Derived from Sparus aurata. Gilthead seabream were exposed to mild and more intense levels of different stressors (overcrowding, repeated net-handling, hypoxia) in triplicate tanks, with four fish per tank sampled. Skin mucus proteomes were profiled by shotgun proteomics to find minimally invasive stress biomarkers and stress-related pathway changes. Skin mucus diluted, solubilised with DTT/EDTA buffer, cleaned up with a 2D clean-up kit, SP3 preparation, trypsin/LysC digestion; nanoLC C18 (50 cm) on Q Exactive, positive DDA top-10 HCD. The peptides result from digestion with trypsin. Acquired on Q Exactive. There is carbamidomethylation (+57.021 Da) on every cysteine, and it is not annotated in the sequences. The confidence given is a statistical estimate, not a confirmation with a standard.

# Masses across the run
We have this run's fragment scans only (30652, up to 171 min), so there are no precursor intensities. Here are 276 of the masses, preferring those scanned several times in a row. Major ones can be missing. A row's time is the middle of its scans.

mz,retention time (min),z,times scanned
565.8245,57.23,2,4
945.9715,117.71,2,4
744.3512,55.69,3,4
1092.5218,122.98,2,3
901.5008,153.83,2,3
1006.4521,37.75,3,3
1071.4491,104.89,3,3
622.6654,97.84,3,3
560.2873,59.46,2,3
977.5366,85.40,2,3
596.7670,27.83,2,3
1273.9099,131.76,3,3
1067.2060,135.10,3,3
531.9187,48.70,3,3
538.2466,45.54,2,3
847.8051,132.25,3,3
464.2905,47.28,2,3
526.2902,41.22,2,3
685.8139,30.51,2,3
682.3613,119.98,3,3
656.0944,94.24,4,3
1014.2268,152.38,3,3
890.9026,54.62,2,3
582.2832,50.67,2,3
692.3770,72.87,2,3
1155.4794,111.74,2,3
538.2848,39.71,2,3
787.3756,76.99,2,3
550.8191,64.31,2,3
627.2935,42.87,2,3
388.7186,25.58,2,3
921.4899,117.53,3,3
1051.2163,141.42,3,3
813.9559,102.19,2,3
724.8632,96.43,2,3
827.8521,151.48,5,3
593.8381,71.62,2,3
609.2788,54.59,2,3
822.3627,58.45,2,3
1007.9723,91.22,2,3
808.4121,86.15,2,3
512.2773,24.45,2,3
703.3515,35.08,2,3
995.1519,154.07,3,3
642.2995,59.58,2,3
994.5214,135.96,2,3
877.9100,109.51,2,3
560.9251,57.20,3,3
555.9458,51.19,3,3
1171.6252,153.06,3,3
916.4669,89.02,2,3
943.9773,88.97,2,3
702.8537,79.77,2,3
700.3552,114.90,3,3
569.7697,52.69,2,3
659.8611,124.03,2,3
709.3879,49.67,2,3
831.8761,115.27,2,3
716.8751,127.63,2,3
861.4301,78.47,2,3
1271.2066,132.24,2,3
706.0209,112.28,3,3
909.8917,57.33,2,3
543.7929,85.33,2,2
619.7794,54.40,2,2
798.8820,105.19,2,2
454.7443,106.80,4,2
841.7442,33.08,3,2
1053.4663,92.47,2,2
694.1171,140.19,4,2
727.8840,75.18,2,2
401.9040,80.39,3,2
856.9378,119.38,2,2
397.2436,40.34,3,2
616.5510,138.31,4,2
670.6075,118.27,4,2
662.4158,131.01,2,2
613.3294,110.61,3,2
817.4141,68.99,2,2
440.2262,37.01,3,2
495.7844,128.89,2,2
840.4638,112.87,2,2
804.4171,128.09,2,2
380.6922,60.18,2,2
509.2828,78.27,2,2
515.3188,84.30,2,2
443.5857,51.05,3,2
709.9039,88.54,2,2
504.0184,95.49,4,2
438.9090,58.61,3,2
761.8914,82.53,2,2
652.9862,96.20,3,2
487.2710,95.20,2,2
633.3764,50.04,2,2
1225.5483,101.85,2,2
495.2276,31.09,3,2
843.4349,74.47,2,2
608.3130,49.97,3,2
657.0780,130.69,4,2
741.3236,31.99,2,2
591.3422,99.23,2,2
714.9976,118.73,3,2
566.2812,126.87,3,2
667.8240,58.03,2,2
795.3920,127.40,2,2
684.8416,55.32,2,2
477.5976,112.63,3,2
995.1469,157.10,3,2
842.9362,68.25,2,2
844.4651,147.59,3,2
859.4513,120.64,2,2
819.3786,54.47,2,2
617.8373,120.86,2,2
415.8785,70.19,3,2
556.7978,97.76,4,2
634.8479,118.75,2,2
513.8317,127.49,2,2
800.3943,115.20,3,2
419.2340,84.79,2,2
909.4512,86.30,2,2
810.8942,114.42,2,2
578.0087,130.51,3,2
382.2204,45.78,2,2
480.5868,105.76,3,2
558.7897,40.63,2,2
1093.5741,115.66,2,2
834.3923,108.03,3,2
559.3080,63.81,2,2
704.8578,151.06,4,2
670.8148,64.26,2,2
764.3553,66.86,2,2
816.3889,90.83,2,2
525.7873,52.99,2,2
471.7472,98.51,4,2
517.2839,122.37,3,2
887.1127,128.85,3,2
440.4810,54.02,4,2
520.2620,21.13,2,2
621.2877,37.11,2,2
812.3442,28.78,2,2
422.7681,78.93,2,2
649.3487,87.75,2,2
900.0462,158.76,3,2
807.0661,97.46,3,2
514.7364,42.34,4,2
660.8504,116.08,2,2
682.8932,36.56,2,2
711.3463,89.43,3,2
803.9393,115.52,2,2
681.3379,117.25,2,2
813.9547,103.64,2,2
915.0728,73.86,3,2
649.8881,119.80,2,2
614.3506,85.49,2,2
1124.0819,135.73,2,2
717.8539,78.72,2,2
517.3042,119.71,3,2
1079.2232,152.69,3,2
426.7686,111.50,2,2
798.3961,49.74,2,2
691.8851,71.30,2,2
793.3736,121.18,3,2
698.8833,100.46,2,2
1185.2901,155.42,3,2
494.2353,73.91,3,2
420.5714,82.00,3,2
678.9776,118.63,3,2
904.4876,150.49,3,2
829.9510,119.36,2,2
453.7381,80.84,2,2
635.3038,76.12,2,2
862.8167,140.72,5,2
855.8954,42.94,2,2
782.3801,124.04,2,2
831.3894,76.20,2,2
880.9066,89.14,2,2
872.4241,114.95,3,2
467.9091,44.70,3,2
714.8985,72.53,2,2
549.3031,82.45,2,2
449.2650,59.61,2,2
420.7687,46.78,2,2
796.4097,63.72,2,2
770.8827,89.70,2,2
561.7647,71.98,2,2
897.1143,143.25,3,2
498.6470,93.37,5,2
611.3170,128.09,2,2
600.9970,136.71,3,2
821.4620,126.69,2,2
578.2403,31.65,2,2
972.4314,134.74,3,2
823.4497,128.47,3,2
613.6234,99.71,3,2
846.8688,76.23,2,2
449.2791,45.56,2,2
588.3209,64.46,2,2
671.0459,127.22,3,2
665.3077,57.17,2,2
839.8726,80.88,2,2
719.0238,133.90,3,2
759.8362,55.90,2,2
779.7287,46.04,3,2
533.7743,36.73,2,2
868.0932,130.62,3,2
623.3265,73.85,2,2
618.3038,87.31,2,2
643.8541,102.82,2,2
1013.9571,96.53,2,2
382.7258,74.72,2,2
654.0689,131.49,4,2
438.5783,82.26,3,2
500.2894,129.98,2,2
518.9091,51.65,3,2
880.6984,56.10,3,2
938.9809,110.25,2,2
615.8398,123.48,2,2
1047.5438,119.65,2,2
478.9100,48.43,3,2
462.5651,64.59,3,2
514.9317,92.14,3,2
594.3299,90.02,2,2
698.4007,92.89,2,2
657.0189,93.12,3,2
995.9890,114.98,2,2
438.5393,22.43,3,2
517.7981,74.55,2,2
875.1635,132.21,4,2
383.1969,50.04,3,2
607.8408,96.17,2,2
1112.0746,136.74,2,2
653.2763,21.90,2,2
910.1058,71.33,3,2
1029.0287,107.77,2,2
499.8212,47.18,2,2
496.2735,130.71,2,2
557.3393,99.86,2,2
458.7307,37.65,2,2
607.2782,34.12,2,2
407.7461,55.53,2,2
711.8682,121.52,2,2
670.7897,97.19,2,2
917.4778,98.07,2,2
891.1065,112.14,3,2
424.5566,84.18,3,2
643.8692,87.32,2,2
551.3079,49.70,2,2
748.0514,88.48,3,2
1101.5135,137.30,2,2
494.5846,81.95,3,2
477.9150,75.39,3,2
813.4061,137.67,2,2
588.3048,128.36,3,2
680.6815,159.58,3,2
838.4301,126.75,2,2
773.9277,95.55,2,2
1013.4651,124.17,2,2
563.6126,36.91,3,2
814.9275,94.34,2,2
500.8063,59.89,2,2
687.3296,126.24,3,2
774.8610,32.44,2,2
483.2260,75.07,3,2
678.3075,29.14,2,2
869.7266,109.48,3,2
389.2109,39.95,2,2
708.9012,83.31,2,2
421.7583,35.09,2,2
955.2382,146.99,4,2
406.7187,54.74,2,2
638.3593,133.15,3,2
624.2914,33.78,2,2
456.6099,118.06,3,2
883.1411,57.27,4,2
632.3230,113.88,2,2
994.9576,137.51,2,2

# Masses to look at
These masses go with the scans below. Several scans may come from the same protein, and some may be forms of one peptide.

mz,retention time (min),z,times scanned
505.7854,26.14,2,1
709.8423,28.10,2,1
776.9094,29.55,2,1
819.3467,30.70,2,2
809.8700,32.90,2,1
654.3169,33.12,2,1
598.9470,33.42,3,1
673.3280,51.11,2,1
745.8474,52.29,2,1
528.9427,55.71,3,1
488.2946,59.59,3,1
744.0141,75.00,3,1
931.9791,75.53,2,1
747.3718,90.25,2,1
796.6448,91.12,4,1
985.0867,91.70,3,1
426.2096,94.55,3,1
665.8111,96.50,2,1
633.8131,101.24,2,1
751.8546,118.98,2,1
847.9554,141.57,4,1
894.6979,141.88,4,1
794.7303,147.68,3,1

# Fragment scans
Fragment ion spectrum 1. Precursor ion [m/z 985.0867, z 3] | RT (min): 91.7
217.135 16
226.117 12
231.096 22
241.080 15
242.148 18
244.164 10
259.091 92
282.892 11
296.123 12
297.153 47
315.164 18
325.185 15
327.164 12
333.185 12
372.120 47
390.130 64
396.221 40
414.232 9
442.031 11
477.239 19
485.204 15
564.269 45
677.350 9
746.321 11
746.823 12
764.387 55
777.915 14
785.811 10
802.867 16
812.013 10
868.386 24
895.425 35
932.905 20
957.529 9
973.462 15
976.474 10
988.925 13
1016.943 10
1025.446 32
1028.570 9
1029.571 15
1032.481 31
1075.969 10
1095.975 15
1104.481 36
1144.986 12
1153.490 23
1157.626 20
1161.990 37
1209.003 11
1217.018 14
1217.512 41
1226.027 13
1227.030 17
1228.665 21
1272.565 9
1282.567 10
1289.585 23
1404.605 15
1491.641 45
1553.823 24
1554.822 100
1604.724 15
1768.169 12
Putative peptide: EEMLQDGTGQEMLSDQEHMSISGSSAR
Match probability: 0.90
Alternatives: none close
Fragment assignments: a2+ at 231.096; b2-H2O+ at 241.080; internal LQ at 242.148; b2+ at 259.091; y3+ at 333.185; b3-H2O+ at 372.120; b3+ at 390.130; y5+ at 477.239; b4-H2O+ at 485.204; y6+ at 564.269; y7+ at 677.350; y14++ at 746.321; y14++ M+1 at 746.823; y8+ at 764.387; y15++ at 802.867; y16++ at 868.386; y9+ at 895.425; y17++ at 932.905; y19++ at 1025.446; y10+ at 1032.481; y20++ at 1075.969; y21-NH3++ at 1095.975; y21++ at 1104.481; y22-NH3++ at 1153.490; y22++ at 1161.990; y23-H2O++ at 1217.018; y23-NH3++ at 1217.512; y23++ at 1226.027; y12-NH3+ at 1272.565; y24++ at 1282.567; y12+ at 1289.585; y13+ at 1404.605; y14+ at 1491.641; y15+ at 1604.724

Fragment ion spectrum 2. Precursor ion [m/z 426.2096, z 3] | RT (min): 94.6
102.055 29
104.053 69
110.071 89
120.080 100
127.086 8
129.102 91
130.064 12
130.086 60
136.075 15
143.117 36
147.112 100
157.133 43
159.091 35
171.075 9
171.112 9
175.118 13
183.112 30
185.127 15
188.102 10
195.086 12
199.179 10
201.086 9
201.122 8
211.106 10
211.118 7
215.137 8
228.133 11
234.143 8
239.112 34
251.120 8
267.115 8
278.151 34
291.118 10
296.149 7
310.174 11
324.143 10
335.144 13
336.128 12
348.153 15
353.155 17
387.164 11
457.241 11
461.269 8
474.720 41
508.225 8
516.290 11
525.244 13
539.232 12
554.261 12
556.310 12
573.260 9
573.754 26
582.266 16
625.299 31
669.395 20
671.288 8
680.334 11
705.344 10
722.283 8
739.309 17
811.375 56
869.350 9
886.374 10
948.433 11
Putative peptide: unassigned

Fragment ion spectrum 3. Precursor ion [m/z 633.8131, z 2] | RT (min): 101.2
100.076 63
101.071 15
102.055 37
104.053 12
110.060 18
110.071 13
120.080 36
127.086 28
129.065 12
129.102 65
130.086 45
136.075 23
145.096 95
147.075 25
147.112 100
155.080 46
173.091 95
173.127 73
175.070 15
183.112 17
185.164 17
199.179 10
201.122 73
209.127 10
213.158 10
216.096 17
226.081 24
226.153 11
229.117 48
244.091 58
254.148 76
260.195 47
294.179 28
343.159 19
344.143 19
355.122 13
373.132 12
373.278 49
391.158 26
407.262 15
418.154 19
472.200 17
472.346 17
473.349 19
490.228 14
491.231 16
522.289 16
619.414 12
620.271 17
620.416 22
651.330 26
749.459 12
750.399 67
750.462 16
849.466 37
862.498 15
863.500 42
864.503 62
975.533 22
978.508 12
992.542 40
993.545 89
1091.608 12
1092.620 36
Putative peptide: SSNEVVEDLFK
Match probability: 0.99
Alternatives: none close
Fragment assignments: E immonium at 102.055; F immonium at 120.080; y1-H2O+ at 129.102; y1-NH3+ at 130.086; a2+ at 147.075; y1+ at 147.112; b2+ at 175.070; y2+ at 294.179; internal NEV at 343.159; internal VED at 344.143; y3+ at 407.262; b4+ at 418.154; y4+ at 522.289; y5+ at 651.330; y6+ at 750.399; y7+ at 849.466; y8+ at 978.508

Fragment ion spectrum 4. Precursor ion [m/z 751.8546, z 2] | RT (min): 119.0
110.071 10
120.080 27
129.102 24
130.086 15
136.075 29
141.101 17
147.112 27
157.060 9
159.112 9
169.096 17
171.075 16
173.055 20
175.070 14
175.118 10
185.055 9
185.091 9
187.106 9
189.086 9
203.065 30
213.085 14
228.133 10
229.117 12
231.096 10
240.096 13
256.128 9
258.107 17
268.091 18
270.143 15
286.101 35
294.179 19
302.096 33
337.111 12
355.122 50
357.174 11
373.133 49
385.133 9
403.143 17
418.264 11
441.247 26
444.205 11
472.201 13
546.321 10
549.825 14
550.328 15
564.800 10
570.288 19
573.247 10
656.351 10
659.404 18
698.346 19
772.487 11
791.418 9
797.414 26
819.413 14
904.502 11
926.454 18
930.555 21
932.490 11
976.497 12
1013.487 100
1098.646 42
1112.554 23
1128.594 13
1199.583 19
Putative peptide: DSTSVSEVQEFFK
Match probability: 0.99
Alternatives: none close
Fragment assignments: F immonium at 120.080; y1-H2O+ at 129.102; y1-NH3+ at 130.086; y1+ at 147.112; internal SV-CO at 159.112; internal SV-H2O at 169.096; internal ST-H2O at 171.075; a2+ at 175.070; b2-H2O+ at 185.055; internal SV at 187.106; internal ST at 189.086; b2+ at 203.065; internal VQ at 228.133; internal EV at 229.117; internal QE-H2O at 240.096; internal QE at 258.107; b3-H2O+ at 286.101; y2+ at 294.179; internal EVQ at 357.174; b4-H2O+ at 373.133; y3+ at 441.247; internal SEVQ at 444.205; b5-H2O+ at 472.201; y4+ at 570.288; y5+ at 698.346; y6+ at 797.414; y7+ at 926.454; y8+ at 1013.487; y9+ at 1112.554; y10+ at 1199.583

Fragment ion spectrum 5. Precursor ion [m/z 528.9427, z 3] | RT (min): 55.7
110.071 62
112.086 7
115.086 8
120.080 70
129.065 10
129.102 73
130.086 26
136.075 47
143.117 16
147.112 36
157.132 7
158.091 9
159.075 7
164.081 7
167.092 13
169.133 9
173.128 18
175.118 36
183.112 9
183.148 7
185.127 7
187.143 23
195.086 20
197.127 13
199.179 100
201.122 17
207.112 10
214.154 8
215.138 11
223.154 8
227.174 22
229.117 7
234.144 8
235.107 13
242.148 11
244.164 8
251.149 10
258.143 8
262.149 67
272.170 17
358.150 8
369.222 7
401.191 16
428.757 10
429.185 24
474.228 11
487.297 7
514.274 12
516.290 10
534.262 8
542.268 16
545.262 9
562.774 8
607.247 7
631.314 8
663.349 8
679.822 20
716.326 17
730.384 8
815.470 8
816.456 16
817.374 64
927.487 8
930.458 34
Putative peptide: LIAYGHITGNAPDSR
Match probability: 0.99
Alternatives: none close
Fragment assignments: H immonium at 110.071; R-NH3 immonium at 112.086; Y immonium at 136.075; internal IA-CO at 157.132; y1-NH3+ at 158.091; internal TG at 159.075; internal GH-CO at 167.092; y1+ at 175.118; internal IA at 185.127; internal IT-CO at 187.143; internal GH at 195.086; internal IT-H2O at 197.127; a2+ at 199.179; internal AY-CO at 207.112; internal IT at 215.138; internal HI-CO at 223.154; b2+ at 227.174; internal AY at 235.107; internal HI at 251.149; y2+ at 262.149; internal YGH at 358.150; internal AYGH at 429.185; y4+ at 474.228; y10++ at 534.262; y5+ at 545.262; y11++ at 562.774; y13++ at 679.822; y7+ at 716.326; y8+ at 817.374; y9+ at 930.458

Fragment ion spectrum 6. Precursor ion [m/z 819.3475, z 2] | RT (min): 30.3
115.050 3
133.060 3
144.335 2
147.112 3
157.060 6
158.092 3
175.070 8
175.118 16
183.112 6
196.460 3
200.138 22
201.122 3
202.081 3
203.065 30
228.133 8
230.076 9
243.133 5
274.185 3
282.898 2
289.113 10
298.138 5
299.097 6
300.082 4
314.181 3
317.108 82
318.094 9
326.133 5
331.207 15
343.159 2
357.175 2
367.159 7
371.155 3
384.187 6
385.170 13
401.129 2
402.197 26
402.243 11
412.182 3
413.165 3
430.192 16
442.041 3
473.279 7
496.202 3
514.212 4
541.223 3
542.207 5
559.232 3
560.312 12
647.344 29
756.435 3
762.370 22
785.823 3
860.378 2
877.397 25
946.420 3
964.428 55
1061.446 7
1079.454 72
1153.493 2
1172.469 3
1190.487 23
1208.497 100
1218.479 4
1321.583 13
Putative peptide: SDNIEDSDDSSAAGVR
Match probability: 0.99
Alternatives: none close
Fragment assignments: y1-NH3+ at 158.092; a2+ at 175.070; y1+ at 175.118; internal NI-CO at 200.138; internal DN-CO at 202.081; b2+ at 203.065; internal NI at 228.133; internal DN at 230.076; internal IE at 243.133; y2+ at 274.185; a3+ at 289.113; b3-H2O+ at 299.097; b3-NH3+ at 300.082; y3-NH3+ at 314.181; b3+ at 317.108; internal DSD at 318.094; y3+ at 331.207; internal DNI at 343.159; internal NIE at 357.175; a4+ at 402.197; y4+ at 402.243; b4-H2O+ at 412.182; b4-NH3+ at 413.165; b4+ at 430.192; y5+ at 473.279; b5-H2O+ at 541.223; b5-NH3+ at 542.207; b5+ at 559.232; y6+ at 560.312; y7+ at 647.344; y8+ at 762.370; y9+ at 877.397; y10-H2O+ at 946.420; y10+ at 964.428; y11-H2O+ at 1061.446; y11+ at 1079.454; y12-H2O+ at 1190.487; y12+ at 1208.497; y13+ at 1321.583

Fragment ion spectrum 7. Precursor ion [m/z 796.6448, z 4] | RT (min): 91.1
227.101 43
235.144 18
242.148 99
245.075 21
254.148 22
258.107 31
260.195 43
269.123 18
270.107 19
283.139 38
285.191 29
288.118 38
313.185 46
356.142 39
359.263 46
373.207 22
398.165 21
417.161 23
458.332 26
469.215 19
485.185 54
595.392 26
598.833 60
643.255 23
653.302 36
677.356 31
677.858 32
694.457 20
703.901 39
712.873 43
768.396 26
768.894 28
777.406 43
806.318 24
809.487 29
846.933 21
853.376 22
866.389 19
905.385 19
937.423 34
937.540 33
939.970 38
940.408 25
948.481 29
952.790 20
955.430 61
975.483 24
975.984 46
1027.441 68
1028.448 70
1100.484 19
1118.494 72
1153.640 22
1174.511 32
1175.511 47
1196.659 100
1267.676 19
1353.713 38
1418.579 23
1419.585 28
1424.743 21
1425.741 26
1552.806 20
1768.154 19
Putative peptide: LGAAPEEESAYVAGER[Deamidated]QASNSQQDVHVVLK
Match probability: 0.99
Alternatives: none close
Fragment assignments: b3+ at 242.148; internal AGE at 258.107; y2+ at 260.195; internal ESA-H2O at 270.107; a4+ at 285.191; internal ESA at 288.118; b4+ at 313.185; internal PEE at 356.142; y3+ at 359.263; internal EESA at 417.161; y4+ at 458.332; internal PEEE at 485.185; y5+ at 595.392; internal PEEESA at 643.255; y12++ at 677.356; y12++ M+1 at 677.858; y6+ at 694.457; y13++ at 712.873; y14-NH3++ at 768.396; y14-NH3++ M+1 at 768.894; y7+ at 809.487; y15-NH3++ at 846.933; b9-H2O+ at 866.389; b10-H2O+ at 937.423; y8+ at 937.540; y17-NH3++ at 939.970; y17++ at 948.481; b10+ at 955.430; y18-NH3++ at 975.483; y18-NH3++ M+1 at 975.984; b11-H2O+ at 1100.484; b11+ at 1118.494; y12+ at 1353.713; y13+ at 1424.743; y13+ M+1 at 1425.741; y14+ at 1552.806

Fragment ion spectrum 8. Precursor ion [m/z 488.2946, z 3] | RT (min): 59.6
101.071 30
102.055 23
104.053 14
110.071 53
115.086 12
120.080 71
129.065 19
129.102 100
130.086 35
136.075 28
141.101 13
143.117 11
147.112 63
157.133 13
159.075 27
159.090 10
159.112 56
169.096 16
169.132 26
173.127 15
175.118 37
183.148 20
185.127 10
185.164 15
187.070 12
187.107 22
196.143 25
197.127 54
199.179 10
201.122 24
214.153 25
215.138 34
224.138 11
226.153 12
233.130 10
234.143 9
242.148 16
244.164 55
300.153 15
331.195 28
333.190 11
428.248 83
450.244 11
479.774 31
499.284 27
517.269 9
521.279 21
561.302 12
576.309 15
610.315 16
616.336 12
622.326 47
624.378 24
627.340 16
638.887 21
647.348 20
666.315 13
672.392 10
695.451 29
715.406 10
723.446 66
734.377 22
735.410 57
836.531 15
Putative peptide: SVLRPAVLQAPPSK
Match probability: 0.99
Alternatives: none close
Fragment assignments: Q immonium at 101.071; y1-H2O+ at 129.102; y1-NH3+ at 130.086; y1+ at 147.112; a2+ at 159.112; b2-H2O+ at 169.096; b2+ at 187.107; y2+ at 234.143; y3+ at 331.195; y4+ at 428.248; y5+ at 499.284; y6-NH3+ at 610.315; b6+ at 624.378; y6+ at 627.340; y12++ at 638.887; a7+ at 695.451; b7+ at 723.446; b8+ at 836.531

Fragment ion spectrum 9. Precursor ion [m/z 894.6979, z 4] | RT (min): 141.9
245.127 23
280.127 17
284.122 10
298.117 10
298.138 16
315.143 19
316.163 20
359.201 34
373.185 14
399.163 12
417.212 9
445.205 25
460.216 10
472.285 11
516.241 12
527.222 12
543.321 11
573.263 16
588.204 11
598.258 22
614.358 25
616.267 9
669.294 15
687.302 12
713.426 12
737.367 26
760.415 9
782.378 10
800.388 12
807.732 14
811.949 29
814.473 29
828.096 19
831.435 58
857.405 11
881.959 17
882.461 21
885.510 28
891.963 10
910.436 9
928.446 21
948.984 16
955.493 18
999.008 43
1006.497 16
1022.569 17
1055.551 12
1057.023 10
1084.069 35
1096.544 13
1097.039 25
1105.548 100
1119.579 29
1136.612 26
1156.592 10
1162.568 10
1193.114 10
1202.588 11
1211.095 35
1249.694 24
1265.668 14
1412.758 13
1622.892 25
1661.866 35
Putative peptide: ETWQAALGALNPNPTDNCPLYLNHATVAALPSR
Match probability: 0.99
Alternatives: none close
Fragment assignments: internal WQ at 315.143; y3+ at 359.201; b3-H2O+ at 399.163; y4+ at 472.285; b4-H2O+ at 527.222; y5+ at 543.321; internal PTDNC at 588.204; b5-H2O+ at 598.258; y6+ at 614.358; b5+ at 616.267; b6-H2O+ at 669.294; b6+ at 687.302; y7+ at 713.426; y20+++ at 737.367; b7-H2O+ at 782.378; b7+ at 800.388; y22+++ at 807.732; y15++ at 811.949; y8+ at 814.473; b8+ at 857.405; y9+ at 885.510; y16++ at 891.963; b9-H2O+ at 910.436; b9+ at 928.446; y17++ at 948.984; y18++ at 1006.497; y10+ at 1022.569; y19++ at 1057.023; y20-H2O++ at 1096.544; y20-NH3++ at 1097.039; y20++ at 1105.548; y11-NH3+ at 1119.579; y11+ at 1136.612; y21++ at 1162.568; y22-NH3++ at 1202.588; y22++ at 1211.095; y12+ at 1249.694; y13+ at 1412.758; y15+ at 1622.892

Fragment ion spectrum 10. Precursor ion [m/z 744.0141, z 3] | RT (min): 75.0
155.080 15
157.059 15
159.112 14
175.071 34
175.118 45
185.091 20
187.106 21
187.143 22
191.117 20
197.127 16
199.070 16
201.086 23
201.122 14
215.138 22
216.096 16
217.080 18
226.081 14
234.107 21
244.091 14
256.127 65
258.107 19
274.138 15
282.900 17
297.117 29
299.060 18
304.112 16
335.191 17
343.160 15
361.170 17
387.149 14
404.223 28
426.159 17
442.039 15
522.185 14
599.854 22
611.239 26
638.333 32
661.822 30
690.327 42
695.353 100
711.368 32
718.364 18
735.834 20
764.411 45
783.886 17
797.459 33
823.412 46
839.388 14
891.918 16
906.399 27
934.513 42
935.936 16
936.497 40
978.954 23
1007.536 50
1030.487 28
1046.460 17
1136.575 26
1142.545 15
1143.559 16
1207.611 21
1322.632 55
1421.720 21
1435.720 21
Putative peptide: SSVSSTDMLDAEALQGPHSAAR
Match probability: 0.90
Alternatives: none close
Fragment assignments: internal GP at 155.080; b2-H2O+ at 157.059; internal SV-CO at 159.112; b2+ at 175.071; y1+ at 175.118; internal SV at 187.106; internal TD-H2O at 199.070; internal AE at 201.086; internal TD at 217.080; b3-H2O+ at 256.127; b3+ at 274.138; internal STD at 304.112; b4-H2O+ at 343.160; b4+ at 361.170; internal DAEA at 387.149; y4+ at 404.223; y6+ at 638.333; y13++ at 661.822; y7+ at 695.353; y14++ at 718.364; y15++ at 783.886; y8+ at 823.412; y17++ at 891.918; y9+ at 936.497; y19++ at 978.954; y10+ at 1007.536; y11+ at 1136.575; y12+ at 1207.611; y13+ at 1322.632; y14+ at 1435.720

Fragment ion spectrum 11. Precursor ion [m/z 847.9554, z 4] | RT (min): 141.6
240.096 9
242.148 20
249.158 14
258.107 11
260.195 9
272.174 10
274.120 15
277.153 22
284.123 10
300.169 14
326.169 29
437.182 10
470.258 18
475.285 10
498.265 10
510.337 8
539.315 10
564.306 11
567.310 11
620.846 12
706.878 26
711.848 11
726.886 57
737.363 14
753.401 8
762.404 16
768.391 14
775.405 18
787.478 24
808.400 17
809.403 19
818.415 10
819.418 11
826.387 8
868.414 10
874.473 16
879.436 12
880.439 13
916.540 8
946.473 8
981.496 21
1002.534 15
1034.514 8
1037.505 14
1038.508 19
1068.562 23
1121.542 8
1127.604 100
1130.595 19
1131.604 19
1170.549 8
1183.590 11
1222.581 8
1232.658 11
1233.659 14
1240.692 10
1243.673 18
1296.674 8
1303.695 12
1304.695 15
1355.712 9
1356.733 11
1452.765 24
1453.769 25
Putative peptide: ASAGDSEPQNRPVLIIGQQAILQQVNWSQIK
Match probability: 0.90
Alternatives: none close
Fragment assignments: y2+ at 260.195; y4+ at 475.285; b14++ at 711.848; b15++ at 768.391; y6+ at 775.405; y7+ at 874.473; b19++ at 981.496; y8+ at 1002.534; y9+ at 1130.595; y9+ M+1 at 1131.604; y10+ at 1243.673; b26-H2O++ at 1355.712

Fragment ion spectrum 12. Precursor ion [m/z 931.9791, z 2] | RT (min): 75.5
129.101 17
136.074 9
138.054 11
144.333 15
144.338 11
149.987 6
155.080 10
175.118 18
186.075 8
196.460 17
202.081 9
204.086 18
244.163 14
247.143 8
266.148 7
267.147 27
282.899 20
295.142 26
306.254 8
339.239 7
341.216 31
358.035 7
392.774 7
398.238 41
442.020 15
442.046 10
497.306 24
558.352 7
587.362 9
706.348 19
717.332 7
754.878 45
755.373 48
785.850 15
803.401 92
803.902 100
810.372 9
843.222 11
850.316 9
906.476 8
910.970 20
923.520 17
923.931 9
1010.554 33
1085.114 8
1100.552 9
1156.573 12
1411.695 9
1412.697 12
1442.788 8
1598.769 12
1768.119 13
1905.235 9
Putative peptide: FFAGGSERSGQQIVGPPK isolated at M+1
Match probability: 0.90
Alternatives: none close
Fragment assignments: y1-H2O+ at 129.101; internal GGS at 202.081; y2+ at 244.163; a2+ at 267.147; b2+ at 295.142; y3+ at 341.216; y4+ at 398.238; y5+ at 497.306; y9+ at 923.520; y10+ at 1010.554

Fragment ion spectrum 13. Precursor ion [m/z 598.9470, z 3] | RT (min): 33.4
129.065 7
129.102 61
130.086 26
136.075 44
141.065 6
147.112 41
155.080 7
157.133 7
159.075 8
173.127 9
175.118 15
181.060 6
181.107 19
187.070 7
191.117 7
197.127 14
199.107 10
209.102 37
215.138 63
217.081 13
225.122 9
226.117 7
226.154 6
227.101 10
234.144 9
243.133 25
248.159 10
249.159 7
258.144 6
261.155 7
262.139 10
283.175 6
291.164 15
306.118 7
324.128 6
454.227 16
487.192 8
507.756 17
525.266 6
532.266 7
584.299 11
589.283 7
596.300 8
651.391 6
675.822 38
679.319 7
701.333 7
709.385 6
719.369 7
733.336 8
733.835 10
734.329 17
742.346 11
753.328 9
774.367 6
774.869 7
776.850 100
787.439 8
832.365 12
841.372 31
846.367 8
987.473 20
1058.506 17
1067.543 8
Putative peptide: LESDGTERVEGSMTQR
Match probability: 0.99
Alternatives: none close
Fragment assignments: y1+ at 175.118; a2+ at 215.138; b2-H2O+ at 225.122; b2+ at 243.133; y9++ at 532.266; y12++ at 675.822; y6+ at 679.319; y13++ at 733.336; y13++ M+1 at 733.835; y14++ at 776.850; y15-H2O++ at 832.365; y15++ at 841.372; b9+ at 987.473

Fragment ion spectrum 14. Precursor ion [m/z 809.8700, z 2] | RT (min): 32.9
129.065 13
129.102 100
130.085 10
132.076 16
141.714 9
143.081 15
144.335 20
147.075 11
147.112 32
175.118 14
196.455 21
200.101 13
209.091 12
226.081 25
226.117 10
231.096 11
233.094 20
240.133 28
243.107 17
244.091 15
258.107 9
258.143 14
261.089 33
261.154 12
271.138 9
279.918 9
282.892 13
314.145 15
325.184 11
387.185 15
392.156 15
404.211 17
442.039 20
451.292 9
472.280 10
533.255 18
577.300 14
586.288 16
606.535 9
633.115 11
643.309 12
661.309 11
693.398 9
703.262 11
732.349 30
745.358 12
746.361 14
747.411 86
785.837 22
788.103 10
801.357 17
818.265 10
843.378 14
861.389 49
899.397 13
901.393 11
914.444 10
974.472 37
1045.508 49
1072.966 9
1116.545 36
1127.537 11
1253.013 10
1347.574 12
Putative peptide: MENQAALEAQEQEK
Match probability: 0.99
Alternatives: none close
Fragment assignments: y1-H2O+ at 129.102; y1-NH3+ at 130.085; y1+ at 147.112; a2+ at 233.094; y2-H2O+ at 258.143; b2+ at 261.089; internal QAA at 271.138; internal NQA at 314.145; y3-NH3+ at 387.185; y3+ at 404.211; y4+ at 533.255; y5+ at 661.309; y6+ at 732.349; precursor-NH3++ at 801.357; y7-H2O+ at 843.378; y7+ at 861.389; y8+ at 974.472; y9+ at 1045.508; y10+ at 1116.545

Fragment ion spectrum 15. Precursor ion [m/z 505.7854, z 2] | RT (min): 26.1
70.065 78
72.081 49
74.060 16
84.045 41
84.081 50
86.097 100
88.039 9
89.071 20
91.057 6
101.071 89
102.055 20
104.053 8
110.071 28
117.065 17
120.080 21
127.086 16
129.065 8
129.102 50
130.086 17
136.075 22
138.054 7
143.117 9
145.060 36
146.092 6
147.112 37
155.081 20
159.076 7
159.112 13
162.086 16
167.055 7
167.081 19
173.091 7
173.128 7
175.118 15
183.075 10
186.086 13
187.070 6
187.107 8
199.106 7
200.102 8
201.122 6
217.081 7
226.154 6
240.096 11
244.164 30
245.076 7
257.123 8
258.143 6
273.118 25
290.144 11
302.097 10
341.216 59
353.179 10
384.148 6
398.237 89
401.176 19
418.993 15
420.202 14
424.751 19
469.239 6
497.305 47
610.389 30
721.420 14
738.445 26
Putative peptide: SGQQIVGPPK
Match probability: 0.99
Alternatives: none close
Fragment assignments: P immonium at 70.065; V immonium at 72.081; Q-NH3 immonium at 84.045; K-NH3 immonium at 84.081; L/I immonium at 86.097; Q immonium at 101.071; a2+ at 117.065; internal GP-CO at 127.086; y1-H2O+ at 129.102; y1-NH3+ at 130.086; b2+ at 145.060; y1+ at 147.112; internal GP at 155.081; internal GQ at 186.086; y2-H2O+ at 226.154; y2+ at 244.164; internal QQ at 257.123; b3+ at 273.118; y3+ at 341.216; b4-NH3+ at 384.148; y4+ at 398.237; b4+ at 401.176; y5+ at 497.305; y6+ at 610.389; y7-NH3+ at 721.420; y7+ at 738.445

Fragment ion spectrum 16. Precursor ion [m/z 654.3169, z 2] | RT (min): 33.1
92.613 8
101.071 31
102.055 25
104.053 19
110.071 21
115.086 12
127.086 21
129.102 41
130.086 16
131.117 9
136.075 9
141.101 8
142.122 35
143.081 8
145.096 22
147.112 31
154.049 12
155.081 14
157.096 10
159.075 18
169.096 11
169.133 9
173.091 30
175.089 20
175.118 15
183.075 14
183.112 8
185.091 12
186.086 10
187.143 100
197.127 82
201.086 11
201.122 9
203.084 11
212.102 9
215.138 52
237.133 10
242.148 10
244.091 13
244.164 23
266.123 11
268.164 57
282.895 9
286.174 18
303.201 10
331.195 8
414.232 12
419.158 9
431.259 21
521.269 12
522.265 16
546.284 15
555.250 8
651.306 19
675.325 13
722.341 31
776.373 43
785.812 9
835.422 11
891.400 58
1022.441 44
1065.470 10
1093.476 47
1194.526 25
Putative peptide: ITAMDTEDQGVK
Match probability: 0.90
Alternatives: none close
Fragment assignments: Q immonium at 101.071; E immonium at 102.055; M immonium at 104.053; y1-H2O+ at 129.102; y1-NH3+ at 130.086; internal TA-CO at 145.096; y1+ at 147.112; internal TA-H2O at 155.081; internal GV at 157.096; internal TA at 173.091; internal AM-CO at 175.089; internal QG at 186.086; a2+ at 187.143; b2-H2O+ at 197.127; internal AM at 203.084; b2+ at 215.138; internal DQ at 244.091; b3-H2O+ at 268.164; b3+ at 286.174; y3+ at 303.201; y4-NH3+ at 414.232; internal TAMD at 419.158; y4+ at 431.259; y5+ at 546.284; y6+ at 675.325; y7+ at 776.373; y8+ at 891.400; y9+ at 1022.441; y10+ at 1093.476; y11+ at 1194.526

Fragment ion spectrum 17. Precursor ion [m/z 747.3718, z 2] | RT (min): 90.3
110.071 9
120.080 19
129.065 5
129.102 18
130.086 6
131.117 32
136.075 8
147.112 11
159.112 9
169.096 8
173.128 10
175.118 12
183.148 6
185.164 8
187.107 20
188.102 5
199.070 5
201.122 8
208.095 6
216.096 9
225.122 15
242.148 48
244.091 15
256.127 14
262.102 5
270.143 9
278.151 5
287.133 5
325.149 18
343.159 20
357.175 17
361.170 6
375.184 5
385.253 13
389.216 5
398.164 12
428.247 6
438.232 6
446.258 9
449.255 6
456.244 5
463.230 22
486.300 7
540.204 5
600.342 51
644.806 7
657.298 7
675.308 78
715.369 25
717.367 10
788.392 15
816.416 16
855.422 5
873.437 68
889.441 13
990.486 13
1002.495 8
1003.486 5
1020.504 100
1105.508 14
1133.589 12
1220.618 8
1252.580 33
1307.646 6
Putative peptide: IQFDTTLPDGQMK
Match probability: 0.99
Alternatives: none close
Fragment assignments: F immonium at 120.080; y1-H2O+ at 129.102; y1-NH3+ at 130.086; y1+ at 147.112; b2-NH3+ at 225.122; b2+ at 242.148; y2+ at 278.151; b3+ at 389.216; internal PDGQ at 398.164; y4+ at 463.230; y6-H2O+ at 657.298; y6+ at 675.308; y7+ at 788.392; y8+ at 889.441; y9+ at 990.486; y10+ at 1105.508; y11+ at 1252.580

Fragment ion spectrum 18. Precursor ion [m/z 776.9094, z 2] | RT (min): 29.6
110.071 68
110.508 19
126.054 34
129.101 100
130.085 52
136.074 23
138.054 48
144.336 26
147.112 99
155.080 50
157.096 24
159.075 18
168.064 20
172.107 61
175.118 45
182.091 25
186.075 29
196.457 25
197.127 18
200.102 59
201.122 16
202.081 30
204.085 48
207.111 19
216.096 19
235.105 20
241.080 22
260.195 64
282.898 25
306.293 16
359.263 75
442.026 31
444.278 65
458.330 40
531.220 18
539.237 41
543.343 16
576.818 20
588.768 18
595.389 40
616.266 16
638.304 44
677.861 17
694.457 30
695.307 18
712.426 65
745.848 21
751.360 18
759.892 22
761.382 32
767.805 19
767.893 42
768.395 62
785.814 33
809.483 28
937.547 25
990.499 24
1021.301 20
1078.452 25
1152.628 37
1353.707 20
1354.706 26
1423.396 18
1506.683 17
Against scan 7, this peptide measures about 1630.75 Da lighter. Shared peaks include that scan's y2+, y3+, y4+, y5+, y6+, y7+, y8+ and y12+.
Putative peptide: QASNSQQDVHVVLK
Match probability: 0.99
Alternatives: none close
Fragment assignments: H immonium at 110.071; y1-H2O+ at 129.101; y1-NH3+ at 130.085; y1+ at 147.112; internal AS at 159.075; a2+ at 172.107; b2-H2O+ at 182.091; b2+ at 200.102; internal SN at 202.081; internal SQ at 216.096; y2+ at 260.195; y3+ at 359.263; y4+ at 458.330; b10-H2O++ at 539.237; y10++ at 576.818; b11-H2O++ at 588.768; y5+ at 595.389; b6+ at 616.266; b12-H2O++ at 638.304; y6+ at 694.457; precursor-H2O++ at 767.893; precursor-NH3++ at 768.395; y7+ at 809.483; y8+ at 937.547; b10-NH3+ at 1078.452; y10+ at 1152.628; y12+ at 1353.707; y12+ M+1 at 1354.706

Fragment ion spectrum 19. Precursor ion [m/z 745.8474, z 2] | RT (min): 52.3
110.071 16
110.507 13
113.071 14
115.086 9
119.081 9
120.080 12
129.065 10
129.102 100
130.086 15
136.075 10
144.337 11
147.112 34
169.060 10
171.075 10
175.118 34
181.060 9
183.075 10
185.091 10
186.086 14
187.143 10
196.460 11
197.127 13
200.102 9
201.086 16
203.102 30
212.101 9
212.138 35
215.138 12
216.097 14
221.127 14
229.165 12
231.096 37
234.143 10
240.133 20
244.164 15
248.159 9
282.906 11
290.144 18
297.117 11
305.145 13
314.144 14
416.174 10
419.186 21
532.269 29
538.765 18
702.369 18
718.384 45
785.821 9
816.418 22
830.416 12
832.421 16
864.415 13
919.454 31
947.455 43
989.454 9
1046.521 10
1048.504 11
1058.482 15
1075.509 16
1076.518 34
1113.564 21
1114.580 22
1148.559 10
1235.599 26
Putative peptide: TEGQQMNGIIEDR
Match probability: 0.99
Alternatives: none close
Fragment assignments: y1+ at 175.118; a2+ at 203.102; b2+ at 231.096; y2+ at 290.144; internal GQQ at 314.144; b4+ at 416.174; y3+ at 419.186; y4+ at 532.269; y6+ at 702.369; y7+ at 816.418; y8+ at 947.455; y9-NH3+ at 1058.482; y9+ at 1075.509

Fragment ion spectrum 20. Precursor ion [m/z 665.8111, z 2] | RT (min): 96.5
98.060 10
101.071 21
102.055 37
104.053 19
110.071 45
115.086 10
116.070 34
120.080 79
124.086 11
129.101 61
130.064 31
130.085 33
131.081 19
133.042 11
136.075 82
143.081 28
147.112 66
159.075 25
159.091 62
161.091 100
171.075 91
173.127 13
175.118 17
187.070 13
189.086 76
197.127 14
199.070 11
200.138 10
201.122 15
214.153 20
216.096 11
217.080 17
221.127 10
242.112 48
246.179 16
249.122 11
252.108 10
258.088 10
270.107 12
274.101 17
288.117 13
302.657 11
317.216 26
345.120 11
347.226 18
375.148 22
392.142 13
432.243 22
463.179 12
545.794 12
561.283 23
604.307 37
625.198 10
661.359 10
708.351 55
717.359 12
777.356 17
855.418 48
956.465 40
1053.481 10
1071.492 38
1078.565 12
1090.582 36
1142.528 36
Putative peptide: TSADTFFEDAVK
Match probability: 0.99
Alternatives: none close
Fragment assignments: E immonium at 102.055; F immonium at 120.080; y1-H2O+ at 129.101; y1-NH3+ at 130.085; internal SA-CO at 131.081; y1+ at 147.112; internal SA at 159.075; a2+ at 161.091; b2-H2O+ at 171.075; internal AD at 187.070; b2+ at 189.086; internal DT-H2O at 199.070; internal DT at 217.080; internal TF-CO at 221.127; b3-H2O+ at 242.112; y2+ at 246.179; internal TF at 249.122; internal ADT-H2O at 270.107; internal SAD at 274.101; internal ADT at 288.117; y3+ at 317.216; b4+ at 375.148; internal FED at 392.142; y4+ at 432.243; internal FEDA at 463.179; y5+ at 561.283; y6+ at 708.351; y7+ at 855.418; y8+ at 956.465; y9-H2O+ at 1053.481; y9+ at 1071.492; y10+ at 1142.528

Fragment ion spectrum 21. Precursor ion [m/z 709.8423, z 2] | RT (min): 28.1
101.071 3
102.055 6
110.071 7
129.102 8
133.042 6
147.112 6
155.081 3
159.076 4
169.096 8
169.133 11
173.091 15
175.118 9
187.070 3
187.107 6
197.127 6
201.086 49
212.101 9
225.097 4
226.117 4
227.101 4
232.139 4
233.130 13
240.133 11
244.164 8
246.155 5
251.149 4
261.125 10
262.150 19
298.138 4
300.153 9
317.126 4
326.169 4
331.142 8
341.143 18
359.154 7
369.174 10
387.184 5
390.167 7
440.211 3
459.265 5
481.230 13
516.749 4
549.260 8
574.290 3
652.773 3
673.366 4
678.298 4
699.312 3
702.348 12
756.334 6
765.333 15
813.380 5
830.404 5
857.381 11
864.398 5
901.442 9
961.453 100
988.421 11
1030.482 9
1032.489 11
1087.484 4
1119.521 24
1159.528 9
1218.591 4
Putative peptide: AEVSAPVSESSEAR
Match probability: 0.99
Alternatives: none close
Fragment assignments: E immonium at 102.055; internal SA at 159.076; internal AP at 169.096; internal PV-CO at 169.133; a2+ at 173.091; y1+ at 175.118; internal VS at 187.107; internal PV at 197.127; b2+ at 201.086; y2+ at 246.155; b3+ at 300.153; b4-H2O+ at 369.174; b4+ at 387.184; b5-H2O+ at 440.211; y9++ at 481.230; y10++ at 516.749; y5+ at 549.260; y6+ at 678.298; y7+ at 765.333; y8+ at 864.398; y9+ at 961.453; y10+ at 1032.489; y11+ at 1119.521; y12+ at 1218.591
Further peaks fit a co-eluting peptide: IGCVMTGHNADSR, charge 2, m/z 709.32; its peaks: y2+ at 262.150; b3+ at 331.142; y6+ at 699.312; y7+ at 756.334; y8+ at 857.381; y9+ at 988.421; y10+ at 1087.484

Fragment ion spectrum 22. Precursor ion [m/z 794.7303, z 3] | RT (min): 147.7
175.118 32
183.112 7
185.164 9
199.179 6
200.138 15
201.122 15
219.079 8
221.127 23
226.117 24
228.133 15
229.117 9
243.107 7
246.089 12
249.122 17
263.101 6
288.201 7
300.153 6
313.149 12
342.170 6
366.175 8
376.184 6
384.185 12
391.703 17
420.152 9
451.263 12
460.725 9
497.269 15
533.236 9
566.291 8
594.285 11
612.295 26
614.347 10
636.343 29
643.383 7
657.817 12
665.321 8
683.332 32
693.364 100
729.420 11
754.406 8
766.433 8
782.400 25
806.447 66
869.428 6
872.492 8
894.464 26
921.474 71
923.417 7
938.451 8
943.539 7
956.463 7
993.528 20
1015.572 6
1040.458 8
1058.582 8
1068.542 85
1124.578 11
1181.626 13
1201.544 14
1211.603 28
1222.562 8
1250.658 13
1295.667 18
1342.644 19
Putative peptide: PQSALDAVSSMNLFDLGGQYLR
Match probability: 0.99
Alternatives: none close
Fragment assignments: y1+ at 175.118; internal NL-CO at 200.138; internal LD-CO at 201.122; internal SM at 219.079; b2+ at 226.117; internal NL at 228.133; internal LD at 229.117; internal GGQ at 243.107; internal MN at 246.089; internal FD at 263.101; y2+ at 288.201; internal ALD at 300.153; b3+ at 313.149; b4-H2O+ at 366.175; internal LFD at 376.184; b4+ at 384.185; internal SSMN at 420.152; y3+ at 451.263; b5+ at 497.269; b6-H2O+ at 594.285; b6+ at 612.295; y5+ at 636.343; b7-H2O+ at 665.321; b7+ at 683.332; y6+ at 693.364; a8+ at 754.406; b8+ at 782.400; y7+ at 806.447; b9+ at 869.428; y8+ at 921.474; b10-H2O+ at 938.451; b10+ at 956.463; y9+ at 1068.542; y10+ at 1181.626; b12+ at 1201.544; y11+ at 1295.667

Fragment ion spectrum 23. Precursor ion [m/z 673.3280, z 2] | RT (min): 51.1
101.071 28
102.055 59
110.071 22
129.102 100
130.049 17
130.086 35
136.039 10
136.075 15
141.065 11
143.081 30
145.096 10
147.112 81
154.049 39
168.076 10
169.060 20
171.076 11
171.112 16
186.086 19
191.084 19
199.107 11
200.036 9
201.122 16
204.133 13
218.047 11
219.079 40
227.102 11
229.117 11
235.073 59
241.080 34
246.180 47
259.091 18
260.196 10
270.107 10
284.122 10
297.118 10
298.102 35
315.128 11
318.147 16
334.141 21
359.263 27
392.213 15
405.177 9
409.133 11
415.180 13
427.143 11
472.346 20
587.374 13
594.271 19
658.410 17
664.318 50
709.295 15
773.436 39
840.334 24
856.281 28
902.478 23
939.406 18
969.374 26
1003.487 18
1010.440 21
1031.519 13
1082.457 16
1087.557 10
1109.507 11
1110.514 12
Putative peptide: QGEEEDADIIVK
Match probability: 0.99
Alternatives: none close
Fragment assignments: a1+ at 101.071; E immonium at 102.055; y1-H2O+ at 129.102; y1-NH3+ at 130.086; y1+ at 147.112; b2-H2O+ at 168.076; b2-NH3+ at 169.060; b2+ at 186.086; internal DI-CO at 201.122; internal DI at 229.117; internal EE-H2O at 241.080; y2+ at 246.180; internal EE at 259.091; b3-H2O+ at 297.118; b3-NH3+ at 298.102; b3+ at 315.128; y3+ at 359.263; internal DADI at 415.180; b4-NH3+ at 427.143; y4+ at 472.346; y5+ at 587.374; y6+ at 658.410; precursor-H2O++ at 664.318; y7+ at 773.436; y8+ at 902.478; b9-H2O+ at 969.374; y9+ at 1031.519; b10-H2O+ at 1082.457
Further peaks fit a co-eluting peptide: SM[Oxidation]VAVMDSDSTGK, charge 2, m/z 672.29; its peaks: y2+ at 204.133; b2+ at 235.073; b3+ at 334.141; y4+ at 392.213; b4+ at 405.177; y6+ at 594.271; y7+ at 709.295; y8+ at 840.334; y9+ at 939.406; y10+ at 1010.440; y11+ at 1109.507

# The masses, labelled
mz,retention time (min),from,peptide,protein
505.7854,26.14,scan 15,SGQQIVGPPK,NSFL1C
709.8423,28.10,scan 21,AEVSAPVSESSEAR,ARFGAP2
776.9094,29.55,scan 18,QASNSQQDVHVVLK,NSFL1C
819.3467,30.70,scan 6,SDNIEDSDDSSAAGVR,Nuclear GTPase SLIP-GC-like (A0A671Y207)
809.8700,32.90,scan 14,MENQAALEAQEQEK,ARFGEF2
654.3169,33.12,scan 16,ITAMDTEDQGVK,RANBP3
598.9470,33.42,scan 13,LESDGTERVEGSMTQR,EXOC2
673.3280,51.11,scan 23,QGEEEDADIIVK,PUF60
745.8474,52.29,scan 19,TEGQQMNGIIEDR,ARFGEF2
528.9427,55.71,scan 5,LIAYGHITGNAPDSR,ARFGEF2
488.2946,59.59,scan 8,SVLRPAVLQAPPSK,RANBP3
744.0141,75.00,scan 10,SSVSSTDMLDAEALQGPHSAAR,ARFGEF2
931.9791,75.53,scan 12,FFAGGSERSGQQIVGPPK isolated at M+1,NSFL1C
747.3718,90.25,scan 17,IQFDTTLPDGQMK,GFUS
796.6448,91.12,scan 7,LGAAPEEESAYVAGER[Deamidated]QASNSQQDVHVVLK,NSFL1C
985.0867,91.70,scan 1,EEMLQDGTGQEMLSDQEHMSISGSSAR,PUF60
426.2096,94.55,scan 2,not assigned,-
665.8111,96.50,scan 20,TSADTFFEDAVK,UCHL3
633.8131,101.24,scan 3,SSNEVVEDLFK,NSFL1C
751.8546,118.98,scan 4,DSTSVSEVQEFFK,PDIA4
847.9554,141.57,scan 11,ASAGDSEPQNRPVLIIGQQAILQQVNWSQIK,NPEPL1
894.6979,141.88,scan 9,ETWQAALGALNPNPTDNCPLYLNHATVAALPSR,NPEPL1
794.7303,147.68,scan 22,PQSALDAVSSMNLFDLGGQYLR,PUF60

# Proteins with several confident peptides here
- Scans 1, 22 and 23: 3 peptides of Poly-U binding splicing factor b (PUF60, A0A671XYB3). These scans cover residues 271-292, 413-439 and 494-505 of its 550 residues.
- Scans 3, 7, 12, 15 and 18: 5 peptides of NSFL1 cofactor p47 (NSFL1C, A0A671WXW5). These scans cover residues 95-112, 115-125 and 158-187 of its 374 residues.
- Scans 5, 10, 14 and 19: 4 peptides of ARF guanine nucleotide exchange factor 2 (ARFGEF2, A0A671WX18). These scans cover residues 111-125, 214-227 and 391-425 of its 1846 residues.
- Scans 8 and 16: 2 peptides of Ran-binding protein 3 (RANBP3, A0A671YWR8). These scans cover residues 151-164 and 452-463 of its 547 residues.
- Scans 9 and 11: 2 peptides of Aminopeptidase like 1 (NPEPL1, A0A671YI76). These scans cover residues 10-40 and 50-82 of its 523 residues.